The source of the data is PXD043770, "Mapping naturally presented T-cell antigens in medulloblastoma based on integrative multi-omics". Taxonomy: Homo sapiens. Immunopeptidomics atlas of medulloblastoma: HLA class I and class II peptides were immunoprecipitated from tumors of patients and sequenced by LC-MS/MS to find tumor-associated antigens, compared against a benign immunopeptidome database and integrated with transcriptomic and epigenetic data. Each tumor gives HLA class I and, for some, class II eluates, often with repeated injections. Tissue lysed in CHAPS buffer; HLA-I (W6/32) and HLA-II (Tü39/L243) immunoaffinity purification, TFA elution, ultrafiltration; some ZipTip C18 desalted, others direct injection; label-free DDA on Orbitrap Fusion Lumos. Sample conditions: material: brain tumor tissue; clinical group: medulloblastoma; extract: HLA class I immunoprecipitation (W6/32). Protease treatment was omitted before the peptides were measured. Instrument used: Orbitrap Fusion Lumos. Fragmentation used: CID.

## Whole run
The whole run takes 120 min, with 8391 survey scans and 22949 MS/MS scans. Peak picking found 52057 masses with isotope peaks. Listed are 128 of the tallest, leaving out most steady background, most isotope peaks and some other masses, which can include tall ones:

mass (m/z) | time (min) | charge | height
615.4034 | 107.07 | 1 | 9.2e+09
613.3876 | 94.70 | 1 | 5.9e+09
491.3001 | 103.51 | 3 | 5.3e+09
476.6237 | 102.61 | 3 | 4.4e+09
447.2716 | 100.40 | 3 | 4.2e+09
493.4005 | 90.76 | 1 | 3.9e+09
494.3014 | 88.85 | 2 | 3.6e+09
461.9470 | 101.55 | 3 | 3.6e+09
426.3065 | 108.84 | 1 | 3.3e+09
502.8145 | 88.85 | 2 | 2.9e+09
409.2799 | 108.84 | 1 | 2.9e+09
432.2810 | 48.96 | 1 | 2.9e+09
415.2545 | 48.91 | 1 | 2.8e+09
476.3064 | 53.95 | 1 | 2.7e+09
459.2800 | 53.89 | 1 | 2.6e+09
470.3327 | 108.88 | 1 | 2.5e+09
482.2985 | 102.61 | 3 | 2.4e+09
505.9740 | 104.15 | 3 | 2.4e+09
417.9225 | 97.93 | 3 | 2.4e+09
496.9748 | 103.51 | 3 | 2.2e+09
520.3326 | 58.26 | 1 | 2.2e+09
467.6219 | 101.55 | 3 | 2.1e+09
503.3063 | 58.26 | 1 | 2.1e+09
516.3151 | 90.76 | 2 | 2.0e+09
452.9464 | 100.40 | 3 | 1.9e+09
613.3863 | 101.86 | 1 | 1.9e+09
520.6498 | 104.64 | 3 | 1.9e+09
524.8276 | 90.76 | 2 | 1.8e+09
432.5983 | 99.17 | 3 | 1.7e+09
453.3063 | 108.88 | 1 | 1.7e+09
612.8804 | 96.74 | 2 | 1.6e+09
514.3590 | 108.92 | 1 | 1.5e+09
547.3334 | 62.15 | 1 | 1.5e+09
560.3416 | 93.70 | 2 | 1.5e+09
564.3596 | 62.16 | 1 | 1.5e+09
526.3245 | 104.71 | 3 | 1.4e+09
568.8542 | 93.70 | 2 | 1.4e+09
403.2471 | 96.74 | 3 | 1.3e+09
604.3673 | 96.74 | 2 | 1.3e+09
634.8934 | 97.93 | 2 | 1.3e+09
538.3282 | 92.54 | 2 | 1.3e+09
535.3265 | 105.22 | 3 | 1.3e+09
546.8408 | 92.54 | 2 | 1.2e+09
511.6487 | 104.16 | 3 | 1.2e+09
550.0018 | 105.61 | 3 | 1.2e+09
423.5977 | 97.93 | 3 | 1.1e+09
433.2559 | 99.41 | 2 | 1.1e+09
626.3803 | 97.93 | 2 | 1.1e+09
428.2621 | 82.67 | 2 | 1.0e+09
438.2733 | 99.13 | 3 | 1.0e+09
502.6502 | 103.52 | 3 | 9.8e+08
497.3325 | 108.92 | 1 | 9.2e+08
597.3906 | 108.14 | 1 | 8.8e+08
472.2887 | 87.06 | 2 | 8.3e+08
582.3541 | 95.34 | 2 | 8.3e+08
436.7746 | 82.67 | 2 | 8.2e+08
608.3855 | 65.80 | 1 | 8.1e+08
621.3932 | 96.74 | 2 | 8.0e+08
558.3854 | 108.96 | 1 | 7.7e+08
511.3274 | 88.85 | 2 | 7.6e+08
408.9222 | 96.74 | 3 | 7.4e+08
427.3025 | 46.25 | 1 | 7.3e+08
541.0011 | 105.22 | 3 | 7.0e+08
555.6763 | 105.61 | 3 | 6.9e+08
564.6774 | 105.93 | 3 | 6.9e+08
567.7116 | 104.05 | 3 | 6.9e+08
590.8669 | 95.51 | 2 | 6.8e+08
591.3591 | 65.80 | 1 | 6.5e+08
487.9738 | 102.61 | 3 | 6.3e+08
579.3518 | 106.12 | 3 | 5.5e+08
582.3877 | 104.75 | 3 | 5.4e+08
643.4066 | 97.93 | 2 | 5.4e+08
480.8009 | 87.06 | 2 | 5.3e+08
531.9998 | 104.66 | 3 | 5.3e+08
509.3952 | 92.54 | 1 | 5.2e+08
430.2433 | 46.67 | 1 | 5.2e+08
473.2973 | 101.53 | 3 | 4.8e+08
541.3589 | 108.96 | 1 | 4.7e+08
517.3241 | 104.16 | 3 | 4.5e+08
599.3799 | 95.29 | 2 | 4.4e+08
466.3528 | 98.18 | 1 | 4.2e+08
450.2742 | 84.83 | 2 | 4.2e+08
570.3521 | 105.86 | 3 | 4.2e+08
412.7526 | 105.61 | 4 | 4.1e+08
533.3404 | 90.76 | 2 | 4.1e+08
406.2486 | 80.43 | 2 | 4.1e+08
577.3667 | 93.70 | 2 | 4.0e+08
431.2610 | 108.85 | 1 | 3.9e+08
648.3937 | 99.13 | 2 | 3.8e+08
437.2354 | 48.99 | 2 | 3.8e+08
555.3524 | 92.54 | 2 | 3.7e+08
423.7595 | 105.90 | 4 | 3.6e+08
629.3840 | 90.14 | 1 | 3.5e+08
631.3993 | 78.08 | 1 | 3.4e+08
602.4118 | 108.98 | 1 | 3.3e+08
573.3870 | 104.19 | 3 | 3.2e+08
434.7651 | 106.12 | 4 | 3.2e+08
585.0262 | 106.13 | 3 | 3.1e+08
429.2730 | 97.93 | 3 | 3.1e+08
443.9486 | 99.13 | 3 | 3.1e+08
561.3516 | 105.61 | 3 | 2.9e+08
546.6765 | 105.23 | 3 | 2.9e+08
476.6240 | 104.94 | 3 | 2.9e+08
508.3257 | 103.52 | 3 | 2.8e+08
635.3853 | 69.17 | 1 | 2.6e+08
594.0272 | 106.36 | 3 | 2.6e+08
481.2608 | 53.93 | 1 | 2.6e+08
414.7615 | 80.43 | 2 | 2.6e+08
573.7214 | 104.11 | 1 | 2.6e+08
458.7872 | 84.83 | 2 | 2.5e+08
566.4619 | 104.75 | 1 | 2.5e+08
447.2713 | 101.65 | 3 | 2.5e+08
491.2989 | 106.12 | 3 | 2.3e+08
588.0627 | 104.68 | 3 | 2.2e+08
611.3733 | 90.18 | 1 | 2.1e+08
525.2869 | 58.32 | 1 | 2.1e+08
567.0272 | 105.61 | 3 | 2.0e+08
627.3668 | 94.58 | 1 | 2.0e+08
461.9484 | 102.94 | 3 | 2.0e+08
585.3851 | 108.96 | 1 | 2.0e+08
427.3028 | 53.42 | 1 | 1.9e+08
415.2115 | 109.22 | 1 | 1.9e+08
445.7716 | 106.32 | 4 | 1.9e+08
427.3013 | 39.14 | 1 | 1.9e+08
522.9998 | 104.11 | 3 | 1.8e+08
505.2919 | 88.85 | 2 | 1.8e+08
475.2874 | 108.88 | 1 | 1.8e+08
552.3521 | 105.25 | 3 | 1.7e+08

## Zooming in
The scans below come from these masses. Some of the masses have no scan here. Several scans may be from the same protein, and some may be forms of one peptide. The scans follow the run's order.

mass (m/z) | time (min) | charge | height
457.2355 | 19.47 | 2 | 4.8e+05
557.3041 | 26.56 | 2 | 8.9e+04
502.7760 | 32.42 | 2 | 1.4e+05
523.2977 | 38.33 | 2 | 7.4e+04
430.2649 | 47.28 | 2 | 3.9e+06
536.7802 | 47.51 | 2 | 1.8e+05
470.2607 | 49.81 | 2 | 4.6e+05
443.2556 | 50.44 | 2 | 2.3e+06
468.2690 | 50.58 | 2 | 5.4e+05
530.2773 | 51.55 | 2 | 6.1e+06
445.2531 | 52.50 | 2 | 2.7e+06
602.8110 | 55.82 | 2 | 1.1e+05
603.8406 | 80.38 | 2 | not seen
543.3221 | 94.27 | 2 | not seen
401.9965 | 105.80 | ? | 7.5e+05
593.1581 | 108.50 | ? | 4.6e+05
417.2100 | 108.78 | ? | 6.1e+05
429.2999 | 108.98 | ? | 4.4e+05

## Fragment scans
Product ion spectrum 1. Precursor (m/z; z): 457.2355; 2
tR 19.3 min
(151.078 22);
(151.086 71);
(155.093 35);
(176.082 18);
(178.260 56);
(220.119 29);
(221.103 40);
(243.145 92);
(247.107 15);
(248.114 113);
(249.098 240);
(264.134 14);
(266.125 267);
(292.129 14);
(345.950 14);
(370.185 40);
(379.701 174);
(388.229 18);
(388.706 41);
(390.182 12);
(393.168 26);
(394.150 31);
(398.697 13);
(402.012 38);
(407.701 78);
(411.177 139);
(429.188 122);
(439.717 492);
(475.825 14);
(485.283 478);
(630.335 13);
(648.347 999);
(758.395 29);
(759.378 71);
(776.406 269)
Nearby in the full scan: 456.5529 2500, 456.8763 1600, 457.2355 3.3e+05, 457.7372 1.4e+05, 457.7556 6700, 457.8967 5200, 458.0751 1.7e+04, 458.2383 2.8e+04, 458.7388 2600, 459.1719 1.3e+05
Plausible peptides:
  HQYPGRGV (99%)
Annotated peaks:
243.15 → y5²⁺
248.11 → b2-H2O
249.10 → b2-NH3
264.13 → int. QY-CO
266.13 → b2
292.13 → int. QY
370.19 → b6²⁺
388.23 → y4
388.71 → y7²⁺
390.18 → b7-NH3²⁺
398.70 → b7²⁺
411.18 → b3-H2O
429.19 → b3
485.28 → y5
648.35 → y6
759.38 → y7-NH3
776.41 → y7

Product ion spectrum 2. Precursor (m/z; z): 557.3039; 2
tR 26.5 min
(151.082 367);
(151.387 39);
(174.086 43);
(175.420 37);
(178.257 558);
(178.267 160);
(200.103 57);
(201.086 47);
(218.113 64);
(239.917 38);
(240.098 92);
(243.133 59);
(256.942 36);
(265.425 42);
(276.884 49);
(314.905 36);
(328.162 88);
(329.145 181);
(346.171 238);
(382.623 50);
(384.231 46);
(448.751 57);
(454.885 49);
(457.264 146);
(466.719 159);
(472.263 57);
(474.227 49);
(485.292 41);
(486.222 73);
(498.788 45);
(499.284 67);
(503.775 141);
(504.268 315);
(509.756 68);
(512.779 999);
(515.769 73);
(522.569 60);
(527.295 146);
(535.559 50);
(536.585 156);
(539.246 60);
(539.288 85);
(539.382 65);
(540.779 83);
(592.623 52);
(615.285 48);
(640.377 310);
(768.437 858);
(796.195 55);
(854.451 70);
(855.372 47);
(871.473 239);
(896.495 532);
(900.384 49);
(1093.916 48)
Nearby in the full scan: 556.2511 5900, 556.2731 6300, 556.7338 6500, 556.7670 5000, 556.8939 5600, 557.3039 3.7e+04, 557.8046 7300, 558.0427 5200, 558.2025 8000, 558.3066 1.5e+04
Plausible peptides:
  IEQRLQQQA (99%)
Annotated peaks:
200.10 → y2-H2O
201.09 → y2-NH3
218.11 → y2
243.13 → b2
328.16 → y3-H2O
329.15 → y3-NH3
346.17 → y3
448.75 → b7²⁺
474.23 → y4
503.78 → b8-H2O²⁺
504.27 → b8-NH3²⁺
512.78 → b8²⁺
527.30 → b4
640.38 → b5
768.44 → b6
854.45 → y7-NH3
871.47 → y7
896.50 → b7

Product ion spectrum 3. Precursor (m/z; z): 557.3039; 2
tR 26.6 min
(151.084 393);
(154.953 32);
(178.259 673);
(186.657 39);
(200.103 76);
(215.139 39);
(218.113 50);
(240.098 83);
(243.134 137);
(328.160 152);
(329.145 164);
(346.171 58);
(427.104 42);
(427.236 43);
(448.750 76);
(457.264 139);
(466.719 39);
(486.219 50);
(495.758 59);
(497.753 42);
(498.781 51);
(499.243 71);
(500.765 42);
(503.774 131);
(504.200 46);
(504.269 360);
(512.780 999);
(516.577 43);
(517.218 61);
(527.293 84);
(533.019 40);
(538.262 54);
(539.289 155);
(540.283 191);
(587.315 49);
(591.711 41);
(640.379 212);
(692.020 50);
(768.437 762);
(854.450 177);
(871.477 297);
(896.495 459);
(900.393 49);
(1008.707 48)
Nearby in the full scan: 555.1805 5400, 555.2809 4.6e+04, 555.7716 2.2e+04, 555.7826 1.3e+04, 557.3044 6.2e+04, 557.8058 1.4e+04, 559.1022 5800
The same precursor as scan 2 and at about the same time. The peaks in common include that scan's b5, b6, b7, b7²⁺, b8²⁺, y2, y3 and y7.
Plausible peptides:
  IEQRLQQQA (99%)
Annotated peaks:
200.10 → y2-H2O
215.14 → a2
218.11 → y2
243.13 → b2
328.16 → y3-H2O
329.15 → y3-NH3
346.17 → y3
448.75 → b7²⁺
500.77 → y8²⁺
503.77 → b8-H2O²⁺
504.27 → b8-NH3²⁺
512.78 → b8²⁺
527.29 → b4
587.32 → y5
640.38 → b5
768.44 → b6
854.45 → y7-NH3
871.48 → y7
896.50 → b7

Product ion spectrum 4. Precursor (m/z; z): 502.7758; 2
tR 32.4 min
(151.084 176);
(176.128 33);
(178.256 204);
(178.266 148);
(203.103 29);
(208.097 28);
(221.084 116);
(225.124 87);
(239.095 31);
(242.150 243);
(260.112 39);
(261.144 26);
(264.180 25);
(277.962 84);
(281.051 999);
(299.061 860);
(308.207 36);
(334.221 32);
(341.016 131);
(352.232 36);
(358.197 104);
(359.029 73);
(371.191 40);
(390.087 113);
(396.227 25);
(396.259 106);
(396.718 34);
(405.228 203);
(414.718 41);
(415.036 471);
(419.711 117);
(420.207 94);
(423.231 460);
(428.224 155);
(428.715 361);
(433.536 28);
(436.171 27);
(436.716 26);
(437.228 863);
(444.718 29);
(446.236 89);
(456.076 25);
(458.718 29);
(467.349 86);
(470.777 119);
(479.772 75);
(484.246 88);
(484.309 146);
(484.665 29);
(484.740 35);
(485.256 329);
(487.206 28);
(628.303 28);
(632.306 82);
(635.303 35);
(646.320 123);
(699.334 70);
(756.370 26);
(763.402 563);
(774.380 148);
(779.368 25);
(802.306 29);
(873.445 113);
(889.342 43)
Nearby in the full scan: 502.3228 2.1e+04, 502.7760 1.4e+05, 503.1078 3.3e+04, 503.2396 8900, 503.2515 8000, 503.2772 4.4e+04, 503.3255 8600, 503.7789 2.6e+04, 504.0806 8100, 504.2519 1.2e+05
Plausible peptides:
  LQKEM[Oxidation]QVI (99%)
Annotated peaks:
225.12 → b2-NH3
242.15 → b2
352.23 → b3-H2O
428.22 → b7-H2O²⁺
428.72 → b7-NH3²⁺
437.23 → b7²⁺
446.24 → y7²⁺
470.78 → precursor-CH4SO²⁺
628.30 → b5-H2O
635.30 → y5
646.32 → b5
756.37 → b6-H2O
763.40 → y6
774.38 → b6
873.45 → b7

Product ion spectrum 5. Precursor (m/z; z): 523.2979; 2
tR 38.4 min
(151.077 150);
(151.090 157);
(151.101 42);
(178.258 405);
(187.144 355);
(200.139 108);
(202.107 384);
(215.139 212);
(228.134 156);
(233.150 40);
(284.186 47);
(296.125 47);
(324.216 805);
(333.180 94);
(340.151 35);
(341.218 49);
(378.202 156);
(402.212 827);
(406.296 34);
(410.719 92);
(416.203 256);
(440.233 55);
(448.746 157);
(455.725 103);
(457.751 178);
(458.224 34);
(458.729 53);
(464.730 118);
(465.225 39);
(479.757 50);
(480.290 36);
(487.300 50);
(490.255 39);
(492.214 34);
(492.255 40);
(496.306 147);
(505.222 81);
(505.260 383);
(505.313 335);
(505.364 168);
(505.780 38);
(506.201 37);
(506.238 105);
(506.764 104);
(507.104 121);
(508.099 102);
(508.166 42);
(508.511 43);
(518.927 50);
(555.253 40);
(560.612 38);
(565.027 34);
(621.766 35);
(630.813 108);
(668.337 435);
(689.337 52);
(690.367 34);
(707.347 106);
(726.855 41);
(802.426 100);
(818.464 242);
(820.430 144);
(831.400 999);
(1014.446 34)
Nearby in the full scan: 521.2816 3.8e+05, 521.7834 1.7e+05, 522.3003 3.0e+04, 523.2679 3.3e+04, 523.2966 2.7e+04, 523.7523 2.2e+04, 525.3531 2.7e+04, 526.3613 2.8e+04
Plausible peptides:
  VQKSLQETI (70%)
Annotated peaks:
200.14 → a2
215.14 → y2-H2O
228.13 → b2
233.15 → y2
448.75 → b8-H2O²⁺
457.75 → b8²⁺
490.26 → y4
690.37 → y6
818.46 → y7

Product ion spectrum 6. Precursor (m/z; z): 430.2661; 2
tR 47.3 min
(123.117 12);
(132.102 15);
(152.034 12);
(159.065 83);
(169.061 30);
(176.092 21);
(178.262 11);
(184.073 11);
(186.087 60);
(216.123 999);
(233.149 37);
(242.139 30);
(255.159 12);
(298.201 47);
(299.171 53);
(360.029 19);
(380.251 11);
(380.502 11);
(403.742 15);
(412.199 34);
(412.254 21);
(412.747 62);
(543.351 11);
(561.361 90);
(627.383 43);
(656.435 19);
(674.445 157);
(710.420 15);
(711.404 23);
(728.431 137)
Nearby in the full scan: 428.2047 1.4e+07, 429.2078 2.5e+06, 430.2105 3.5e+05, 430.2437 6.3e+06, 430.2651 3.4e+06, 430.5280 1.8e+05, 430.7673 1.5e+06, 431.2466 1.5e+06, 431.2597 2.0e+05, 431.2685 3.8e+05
Plausible peptides:
  GQLKSLTI (99%)
Annotated peaks:
132.10 → y1
169.06 → b2-NH3
186.09 → b2
233.15 → y2
299.17 → b3
543.35 → y5-H2O
561.36 → y5
627.38 → b6
656.44 → y6-H2O
674.45 → y6
710.42 → b7-H2O
711.40 → b7-NH3
728.43 → b7

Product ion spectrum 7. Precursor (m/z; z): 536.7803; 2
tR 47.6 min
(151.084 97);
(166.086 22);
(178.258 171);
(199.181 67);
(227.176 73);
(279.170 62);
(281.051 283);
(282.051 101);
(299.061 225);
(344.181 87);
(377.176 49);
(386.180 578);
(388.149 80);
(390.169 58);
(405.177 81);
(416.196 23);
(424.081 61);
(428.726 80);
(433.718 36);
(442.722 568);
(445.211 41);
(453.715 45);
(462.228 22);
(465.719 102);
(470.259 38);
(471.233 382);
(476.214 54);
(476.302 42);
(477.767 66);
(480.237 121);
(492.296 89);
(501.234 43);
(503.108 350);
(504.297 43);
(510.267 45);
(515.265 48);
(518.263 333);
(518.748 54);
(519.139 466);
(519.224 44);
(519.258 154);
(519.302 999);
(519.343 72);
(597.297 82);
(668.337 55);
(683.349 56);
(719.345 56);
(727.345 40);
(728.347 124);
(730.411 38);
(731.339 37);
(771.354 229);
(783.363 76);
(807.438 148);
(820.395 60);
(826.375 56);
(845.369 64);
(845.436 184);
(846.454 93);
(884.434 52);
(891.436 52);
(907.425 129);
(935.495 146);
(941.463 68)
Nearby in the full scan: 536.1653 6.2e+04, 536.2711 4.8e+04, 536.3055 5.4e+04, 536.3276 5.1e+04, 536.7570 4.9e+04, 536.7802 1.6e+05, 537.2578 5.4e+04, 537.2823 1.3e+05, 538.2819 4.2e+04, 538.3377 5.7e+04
Plausible peptides:
  HQRSFDIGI (99%)
Annotated peaks:
377.18 → b6-H2O²⁺
386.18 → b6²⁺
433.72 → b7-H2O²⁺
442.72 → b7²⁺
462.23 → b8-H2O²⁺
471.23 → b8²⁺
771.35 → b6
807.44 → y7
884.43 → b7
935.50 → y8
941.46 → b8

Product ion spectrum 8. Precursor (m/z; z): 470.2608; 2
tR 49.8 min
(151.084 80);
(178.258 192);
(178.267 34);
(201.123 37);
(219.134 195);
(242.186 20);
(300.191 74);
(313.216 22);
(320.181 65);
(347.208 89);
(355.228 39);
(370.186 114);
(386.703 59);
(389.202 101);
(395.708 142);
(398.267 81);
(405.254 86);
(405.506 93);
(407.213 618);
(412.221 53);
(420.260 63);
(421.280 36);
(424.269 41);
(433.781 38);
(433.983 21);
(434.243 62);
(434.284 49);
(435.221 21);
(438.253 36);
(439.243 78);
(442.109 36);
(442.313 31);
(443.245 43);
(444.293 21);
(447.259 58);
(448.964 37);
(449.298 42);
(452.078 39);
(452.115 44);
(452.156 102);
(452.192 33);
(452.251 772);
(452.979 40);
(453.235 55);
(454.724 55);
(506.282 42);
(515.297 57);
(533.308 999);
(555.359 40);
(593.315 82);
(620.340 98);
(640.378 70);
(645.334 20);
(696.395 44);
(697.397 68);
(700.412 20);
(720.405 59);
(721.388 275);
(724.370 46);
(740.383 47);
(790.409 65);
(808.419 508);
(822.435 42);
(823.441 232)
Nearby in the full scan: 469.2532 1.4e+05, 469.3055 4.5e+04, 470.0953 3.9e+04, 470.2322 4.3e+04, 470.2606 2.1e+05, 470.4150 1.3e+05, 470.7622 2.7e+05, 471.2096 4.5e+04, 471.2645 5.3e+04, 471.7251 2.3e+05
Plausible peptides:
  KAFSVSTSL (99%)
Annotated peaks:
201.12 → y2-H2O
219.13 → y2
320.18 → y3
347.21 → b3
389.20 → y4-H2O
395.71 → b8-H2O²⁺
407.21 → y4
434.24 → b4
506.28 → y5
515.30 → b5-H2O
533.31 → b5
593.32 → y6
620.34 → b6
721.39 → b7
740.38 → y7
790.41 → b8-H2O
808.42 → b8

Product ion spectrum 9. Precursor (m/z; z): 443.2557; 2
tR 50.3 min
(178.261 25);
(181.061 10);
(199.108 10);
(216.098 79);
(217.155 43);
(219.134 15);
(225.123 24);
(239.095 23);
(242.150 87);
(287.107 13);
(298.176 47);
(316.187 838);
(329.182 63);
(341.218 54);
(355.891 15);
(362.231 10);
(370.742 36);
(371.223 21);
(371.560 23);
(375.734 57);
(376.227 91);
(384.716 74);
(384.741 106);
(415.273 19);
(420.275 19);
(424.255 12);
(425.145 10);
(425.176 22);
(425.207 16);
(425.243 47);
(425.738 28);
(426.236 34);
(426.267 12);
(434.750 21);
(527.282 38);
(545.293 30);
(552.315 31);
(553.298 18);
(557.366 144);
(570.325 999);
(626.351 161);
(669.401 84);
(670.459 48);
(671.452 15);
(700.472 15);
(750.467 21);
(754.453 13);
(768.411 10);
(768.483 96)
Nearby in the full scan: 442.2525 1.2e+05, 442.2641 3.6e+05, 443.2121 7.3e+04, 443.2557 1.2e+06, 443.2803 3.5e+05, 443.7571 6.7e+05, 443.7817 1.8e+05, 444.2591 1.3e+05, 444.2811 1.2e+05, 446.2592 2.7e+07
Plausible peptides:
  LQVTQPTV (99%)
Annotated peaks:
199.11 → int. PT
219.13 → y2
225.12 → b2-NH3
242.15 → b2
298.18 → y3-H2O
316.19 → y3
329.18 → int. QVT
341.22 → b3
424.26 → b4-H2O
425.24 → b4-NH3
426.24 → y4-H2O
527.28 → y5-H2O
545.29 → y5
552.32 → b5-H2O
553.30 → b5-NH3
570.33 → b5
626.35 → y6-H2O

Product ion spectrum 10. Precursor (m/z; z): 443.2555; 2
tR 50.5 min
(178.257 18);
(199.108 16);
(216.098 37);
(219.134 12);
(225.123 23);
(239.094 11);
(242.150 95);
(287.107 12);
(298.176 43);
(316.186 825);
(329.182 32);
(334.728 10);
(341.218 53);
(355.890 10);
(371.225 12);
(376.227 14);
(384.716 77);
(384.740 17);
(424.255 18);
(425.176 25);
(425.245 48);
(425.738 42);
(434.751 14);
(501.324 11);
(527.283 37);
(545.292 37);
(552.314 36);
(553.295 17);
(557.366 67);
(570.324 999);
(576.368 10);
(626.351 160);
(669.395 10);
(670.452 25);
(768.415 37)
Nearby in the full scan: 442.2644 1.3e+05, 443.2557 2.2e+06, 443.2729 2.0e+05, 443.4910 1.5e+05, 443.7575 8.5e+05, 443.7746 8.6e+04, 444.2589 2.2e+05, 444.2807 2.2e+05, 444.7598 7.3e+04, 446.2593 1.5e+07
Same precursor as scan 9 and at about the same time. Shared peaks include scan 9's b2, b3, b5, y2, y3 and y5.
Plausible peptides:
  LQVTQPTV (99%)
Annotated peaks:
199.11 → int. PT
219.13 → y2
225.12 → b2-NH3
242.15 → b2
298.18 → y3-H2O
316.19 → y3
329.18 → int. QVT
341.22 → b3
424.26 → b4-H2O
527.28 → y5-H2O
545.29 → y5
552.31 → b5-H2O
553.30 → b5-NH3
570.32 → b5
626.35 → y6-H2O

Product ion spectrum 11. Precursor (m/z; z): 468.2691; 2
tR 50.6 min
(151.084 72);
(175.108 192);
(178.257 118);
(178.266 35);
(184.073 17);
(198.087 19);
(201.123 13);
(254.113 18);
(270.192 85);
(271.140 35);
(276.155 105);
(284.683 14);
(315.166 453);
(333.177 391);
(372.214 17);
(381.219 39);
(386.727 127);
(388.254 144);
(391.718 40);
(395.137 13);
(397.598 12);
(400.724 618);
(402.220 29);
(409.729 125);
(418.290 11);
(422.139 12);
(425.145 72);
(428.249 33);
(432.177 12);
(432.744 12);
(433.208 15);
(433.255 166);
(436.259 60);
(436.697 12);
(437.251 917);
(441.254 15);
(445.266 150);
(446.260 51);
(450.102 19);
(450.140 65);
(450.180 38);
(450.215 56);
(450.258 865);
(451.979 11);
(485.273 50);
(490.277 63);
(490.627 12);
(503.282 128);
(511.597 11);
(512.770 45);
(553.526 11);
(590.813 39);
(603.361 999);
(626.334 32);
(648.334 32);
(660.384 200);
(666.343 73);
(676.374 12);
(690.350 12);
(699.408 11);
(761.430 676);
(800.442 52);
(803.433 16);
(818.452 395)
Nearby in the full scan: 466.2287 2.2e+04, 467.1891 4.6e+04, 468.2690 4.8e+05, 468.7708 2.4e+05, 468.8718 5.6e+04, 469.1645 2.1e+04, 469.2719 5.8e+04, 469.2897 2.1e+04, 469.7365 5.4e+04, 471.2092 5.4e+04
Plausible peptides:
  RLYGLGTGV (99%)
Annotated peaks:
175.11 → y2
270.19 → b2
276.16 → y3
315.17 → y4-H2O
333.18 → y4
372.21 → b7-H2O²⁺
381.22 → b7²⁺
400.72 → b8-H2O²⁺
409.73 → b8²⁺
428.25 → y5-H2O
433.26 → b3
446.26 → y5
485.27 → y6-H2O
490.28 → b4
503.28 → y6
603.36 → b5
648.33 → y7-H2O
660.38 → b6
666.34 → y7
761.43 → b7
800.44 → b8-H2O
818.45 → b8

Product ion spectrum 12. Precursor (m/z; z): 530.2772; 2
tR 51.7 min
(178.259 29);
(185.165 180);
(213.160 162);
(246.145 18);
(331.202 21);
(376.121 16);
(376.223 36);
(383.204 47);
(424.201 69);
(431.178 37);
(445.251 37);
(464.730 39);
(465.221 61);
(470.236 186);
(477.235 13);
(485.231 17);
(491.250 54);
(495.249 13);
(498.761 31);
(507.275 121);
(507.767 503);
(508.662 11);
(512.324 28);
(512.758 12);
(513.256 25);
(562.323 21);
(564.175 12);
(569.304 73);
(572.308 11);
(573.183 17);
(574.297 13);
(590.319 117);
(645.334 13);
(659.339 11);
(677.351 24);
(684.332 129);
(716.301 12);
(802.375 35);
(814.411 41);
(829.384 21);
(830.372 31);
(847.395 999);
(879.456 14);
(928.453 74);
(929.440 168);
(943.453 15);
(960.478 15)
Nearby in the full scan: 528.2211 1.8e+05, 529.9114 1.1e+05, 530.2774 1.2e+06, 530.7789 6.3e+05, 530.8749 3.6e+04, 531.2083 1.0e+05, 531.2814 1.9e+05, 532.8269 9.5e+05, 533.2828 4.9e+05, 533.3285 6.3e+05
Plausible peptides:
  VIYDVSHNI (99%)
Annotated peaks:
185.17 → a2
213.16 → b2
246.15 → y2
376.22 → b3
383.20 → y3
424.20 → y7²⁺
464.73 → b8²⁺
470.24 → y4
491.25 → b4
562.32 → a5
569.30 → y5
572.31 → b5-H2O
590.32 → b5
659.34 → b6-H2O
677.35 → b6
684.33 → y6
814.41 → b7
829.38 → y7-H2O
830.37 → y7-NH3
847.40 → y7
928.45 → b8
943.45 → y8-NH3
960.48 → y8

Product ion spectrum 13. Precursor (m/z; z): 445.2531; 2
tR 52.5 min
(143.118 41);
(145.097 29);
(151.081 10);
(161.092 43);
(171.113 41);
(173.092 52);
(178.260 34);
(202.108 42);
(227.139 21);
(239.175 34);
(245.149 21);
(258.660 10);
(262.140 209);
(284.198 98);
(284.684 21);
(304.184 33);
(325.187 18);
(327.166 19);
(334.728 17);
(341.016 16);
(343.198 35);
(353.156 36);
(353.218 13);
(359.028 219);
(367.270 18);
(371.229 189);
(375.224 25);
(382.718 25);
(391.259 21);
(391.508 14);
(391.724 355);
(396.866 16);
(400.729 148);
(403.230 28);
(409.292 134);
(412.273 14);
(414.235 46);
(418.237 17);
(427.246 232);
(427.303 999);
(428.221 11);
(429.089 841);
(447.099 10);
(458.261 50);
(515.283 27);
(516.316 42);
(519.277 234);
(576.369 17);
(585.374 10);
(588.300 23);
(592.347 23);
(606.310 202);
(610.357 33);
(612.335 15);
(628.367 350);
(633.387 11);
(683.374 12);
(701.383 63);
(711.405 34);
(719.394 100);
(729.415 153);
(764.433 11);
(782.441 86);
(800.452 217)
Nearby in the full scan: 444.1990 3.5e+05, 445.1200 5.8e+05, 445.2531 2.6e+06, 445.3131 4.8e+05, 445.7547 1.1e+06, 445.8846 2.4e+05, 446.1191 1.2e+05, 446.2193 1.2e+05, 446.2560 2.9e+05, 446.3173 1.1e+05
Plausible peptides:
  AVLSSGLTAA (99%)
Annotated peaks:
143.12 → a2
161.09 → y2
171.11 → b2
262.14 → y3
284.20 → b3
343.20 → int. GLTA
353.22 → b4-H2O
371.23 → b4
375.22 → y4
414.24 → y5-H2O
458.26 → b5
515.28 → b6
519.28 → y6
588.30 → y7-H2O
606.31 → y7
610.36 → b7-H2O
628.37 → b7
701.38 → y8-H2O
711.41 → b8-H2O
719.39 → y8
729.42 → b8
782.44 → b9-H2O
800.45 → b9

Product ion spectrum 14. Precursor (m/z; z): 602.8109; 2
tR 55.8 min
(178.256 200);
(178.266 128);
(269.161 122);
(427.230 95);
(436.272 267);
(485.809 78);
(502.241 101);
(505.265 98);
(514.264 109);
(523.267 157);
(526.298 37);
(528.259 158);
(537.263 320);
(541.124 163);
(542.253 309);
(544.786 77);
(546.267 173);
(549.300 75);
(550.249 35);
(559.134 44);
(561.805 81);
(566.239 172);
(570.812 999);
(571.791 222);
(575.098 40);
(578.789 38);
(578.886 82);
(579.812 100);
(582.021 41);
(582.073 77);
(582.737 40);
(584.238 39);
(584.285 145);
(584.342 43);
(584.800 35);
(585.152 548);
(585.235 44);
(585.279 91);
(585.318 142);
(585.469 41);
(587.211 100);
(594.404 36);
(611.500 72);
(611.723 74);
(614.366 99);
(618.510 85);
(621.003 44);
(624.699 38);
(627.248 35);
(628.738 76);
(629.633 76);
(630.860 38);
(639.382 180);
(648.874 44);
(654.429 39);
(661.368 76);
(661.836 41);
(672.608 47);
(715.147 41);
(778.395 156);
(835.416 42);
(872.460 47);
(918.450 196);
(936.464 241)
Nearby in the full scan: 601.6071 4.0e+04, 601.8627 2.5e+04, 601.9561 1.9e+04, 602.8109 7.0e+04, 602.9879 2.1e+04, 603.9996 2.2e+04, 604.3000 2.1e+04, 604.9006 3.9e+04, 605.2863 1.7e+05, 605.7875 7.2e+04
Plausible peptides:
  RM[Oxidation]FDIVGTHL (99%)
Annotated peaks:
269.16 → y2
427.23 → y4
502.24 → b4-CH4SO
526.30 → y5
528.26 → b9-H2O²⁺
537.26 → b9²⁺
566.24 → b4
570.81 → precursor-CH4SO²⁺
639.38 → y6
778.40 → b6
835.42 → b7
872.46 → b8-CH4SO
918.45 → b8-H2O
936.46 → b8

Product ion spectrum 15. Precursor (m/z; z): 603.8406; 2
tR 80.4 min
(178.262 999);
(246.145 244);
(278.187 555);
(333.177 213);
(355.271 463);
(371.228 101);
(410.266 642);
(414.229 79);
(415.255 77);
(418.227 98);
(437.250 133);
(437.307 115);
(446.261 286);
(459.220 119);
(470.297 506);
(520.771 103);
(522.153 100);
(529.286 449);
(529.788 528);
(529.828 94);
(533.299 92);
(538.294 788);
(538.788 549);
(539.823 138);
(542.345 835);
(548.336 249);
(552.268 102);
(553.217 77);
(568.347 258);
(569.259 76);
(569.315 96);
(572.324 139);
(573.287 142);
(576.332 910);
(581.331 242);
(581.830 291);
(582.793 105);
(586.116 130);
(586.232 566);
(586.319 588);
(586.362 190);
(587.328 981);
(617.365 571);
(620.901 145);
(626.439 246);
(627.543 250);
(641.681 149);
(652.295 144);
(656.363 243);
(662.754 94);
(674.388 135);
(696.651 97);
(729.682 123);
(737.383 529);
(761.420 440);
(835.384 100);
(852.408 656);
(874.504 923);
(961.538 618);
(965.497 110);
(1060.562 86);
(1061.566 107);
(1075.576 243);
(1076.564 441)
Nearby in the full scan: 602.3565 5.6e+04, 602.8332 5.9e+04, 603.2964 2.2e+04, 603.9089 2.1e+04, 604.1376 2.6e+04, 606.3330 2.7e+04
Plausible peptides:
  KLLDFGSLSNL (99%)
Annotated peaks:
246.15 → y2
333.18 → y3
355.27 → b3
446.26 → y4
470.30 → b4
529.29 → b10-H2O²⁺
529.79 → b10-H2O²⁺ isotope
538.29 → b10²⁺
573.29 → y6-NH3
617.37 → b5
674.39 → b6
737.38 → y7
761.42 → b7
835.38 → y8-NH3
852.41 → y8
874.50 → b8
961.54 → b9
965.50 → y9
1060.56 → y10-H2O
1061.57 → y10-H2O isotope
1075.58 → b10

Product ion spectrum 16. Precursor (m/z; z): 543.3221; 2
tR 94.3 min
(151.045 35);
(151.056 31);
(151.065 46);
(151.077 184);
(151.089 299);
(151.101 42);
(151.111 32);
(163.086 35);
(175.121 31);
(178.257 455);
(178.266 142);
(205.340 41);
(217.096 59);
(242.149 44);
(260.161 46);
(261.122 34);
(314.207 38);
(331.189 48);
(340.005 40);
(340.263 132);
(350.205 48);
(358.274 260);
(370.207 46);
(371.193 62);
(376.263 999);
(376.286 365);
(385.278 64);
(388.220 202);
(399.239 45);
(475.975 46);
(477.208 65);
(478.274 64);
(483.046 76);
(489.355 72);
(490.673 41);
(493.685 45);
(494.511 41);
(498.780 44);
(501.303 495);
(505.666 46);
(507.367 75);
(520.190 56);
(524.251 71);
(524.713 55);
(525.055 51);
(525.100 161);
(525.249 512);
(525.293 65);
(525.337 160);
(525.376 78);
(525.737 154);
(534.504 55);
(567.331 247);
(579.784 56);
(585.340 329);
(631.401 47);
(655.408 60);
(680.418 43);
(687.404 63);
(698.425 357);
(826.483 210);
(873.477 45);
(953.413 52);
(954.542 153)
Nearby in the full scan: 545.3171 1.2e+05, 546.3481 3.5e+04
Plausible peptides:
  VLWSVLQQI (99%)
Annotated peaks:
242.15 → y2-H2O
260.16 → y2
370.21 → y3-H2O
371.19 → y3-NH3
388.22 → y3
399.24 → b3
501.30 → y4
567.33 → b5-H2O
585.34 → b5
680.42 → b6-H2O
687.40 → y6
698.43 → b6
826.48 → b7
873.48 → y7
954.54 → b8

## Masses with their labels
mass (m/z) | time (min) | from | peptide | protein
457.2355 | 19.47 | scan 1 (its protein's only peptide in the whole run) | HQYPGRGV | ACBD3 (rests on one peptide)
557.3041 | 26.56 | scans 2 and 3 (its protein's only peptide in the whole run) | IEQRLQQQA | GATAD2B (rests on one peptide)
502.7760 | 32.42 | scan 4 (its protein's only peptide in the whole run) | LQKEM[Oxidation]QVI | SLFN11 (rests on one peptide)
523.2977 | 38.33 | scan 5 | VQKSLQETI (uncertain) | TMEM214, if the peptide is right
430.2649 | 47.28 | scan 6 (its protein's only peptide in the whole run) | GQLKSLTI | DNAJB6 (rests on one peptide)
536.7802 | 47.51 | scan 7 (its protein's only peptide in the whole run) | HQRSFDIGI | HAPSTR1 (rests on one peptide)
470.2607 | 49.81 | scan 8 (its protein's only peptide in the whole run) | KAFSVSTSL | ZNF791 (rests on one peptide)
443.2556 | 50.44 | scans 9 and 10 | LQVTQPTV | RPS17
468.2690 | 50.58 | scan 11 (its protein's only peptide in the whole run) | RLYGLGTGV | CNOT8 (rests on one peptide)
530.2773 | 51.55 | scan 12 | VIYDVSHNI | RTCB
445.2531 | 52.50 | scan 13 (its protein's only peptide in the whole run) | AVLSSGLTAA | CSNK2A2 (rests on one peptide)
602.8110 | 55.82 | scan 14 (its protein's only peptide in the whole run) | RM[Oxidation]FDIVGTHL | DEDD (rests on one peptide)
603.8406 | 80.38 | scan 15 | KLLDFGSLSNL | RPS17
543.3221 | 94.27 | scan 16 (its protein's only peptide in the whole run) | VLWSVLQQI | AIMP2 (rests on one peptide)
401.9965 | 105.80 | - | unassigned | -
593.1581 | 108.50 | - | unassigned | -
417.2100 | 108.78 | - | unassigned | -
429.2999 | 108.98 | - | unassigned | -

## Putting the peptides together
- Scans 9, 10 and 15: 2 peptides of Small ribosomal subunit protein eS17 (RPS17, P08708). These scans cover residues 107-124 of its 135 residues.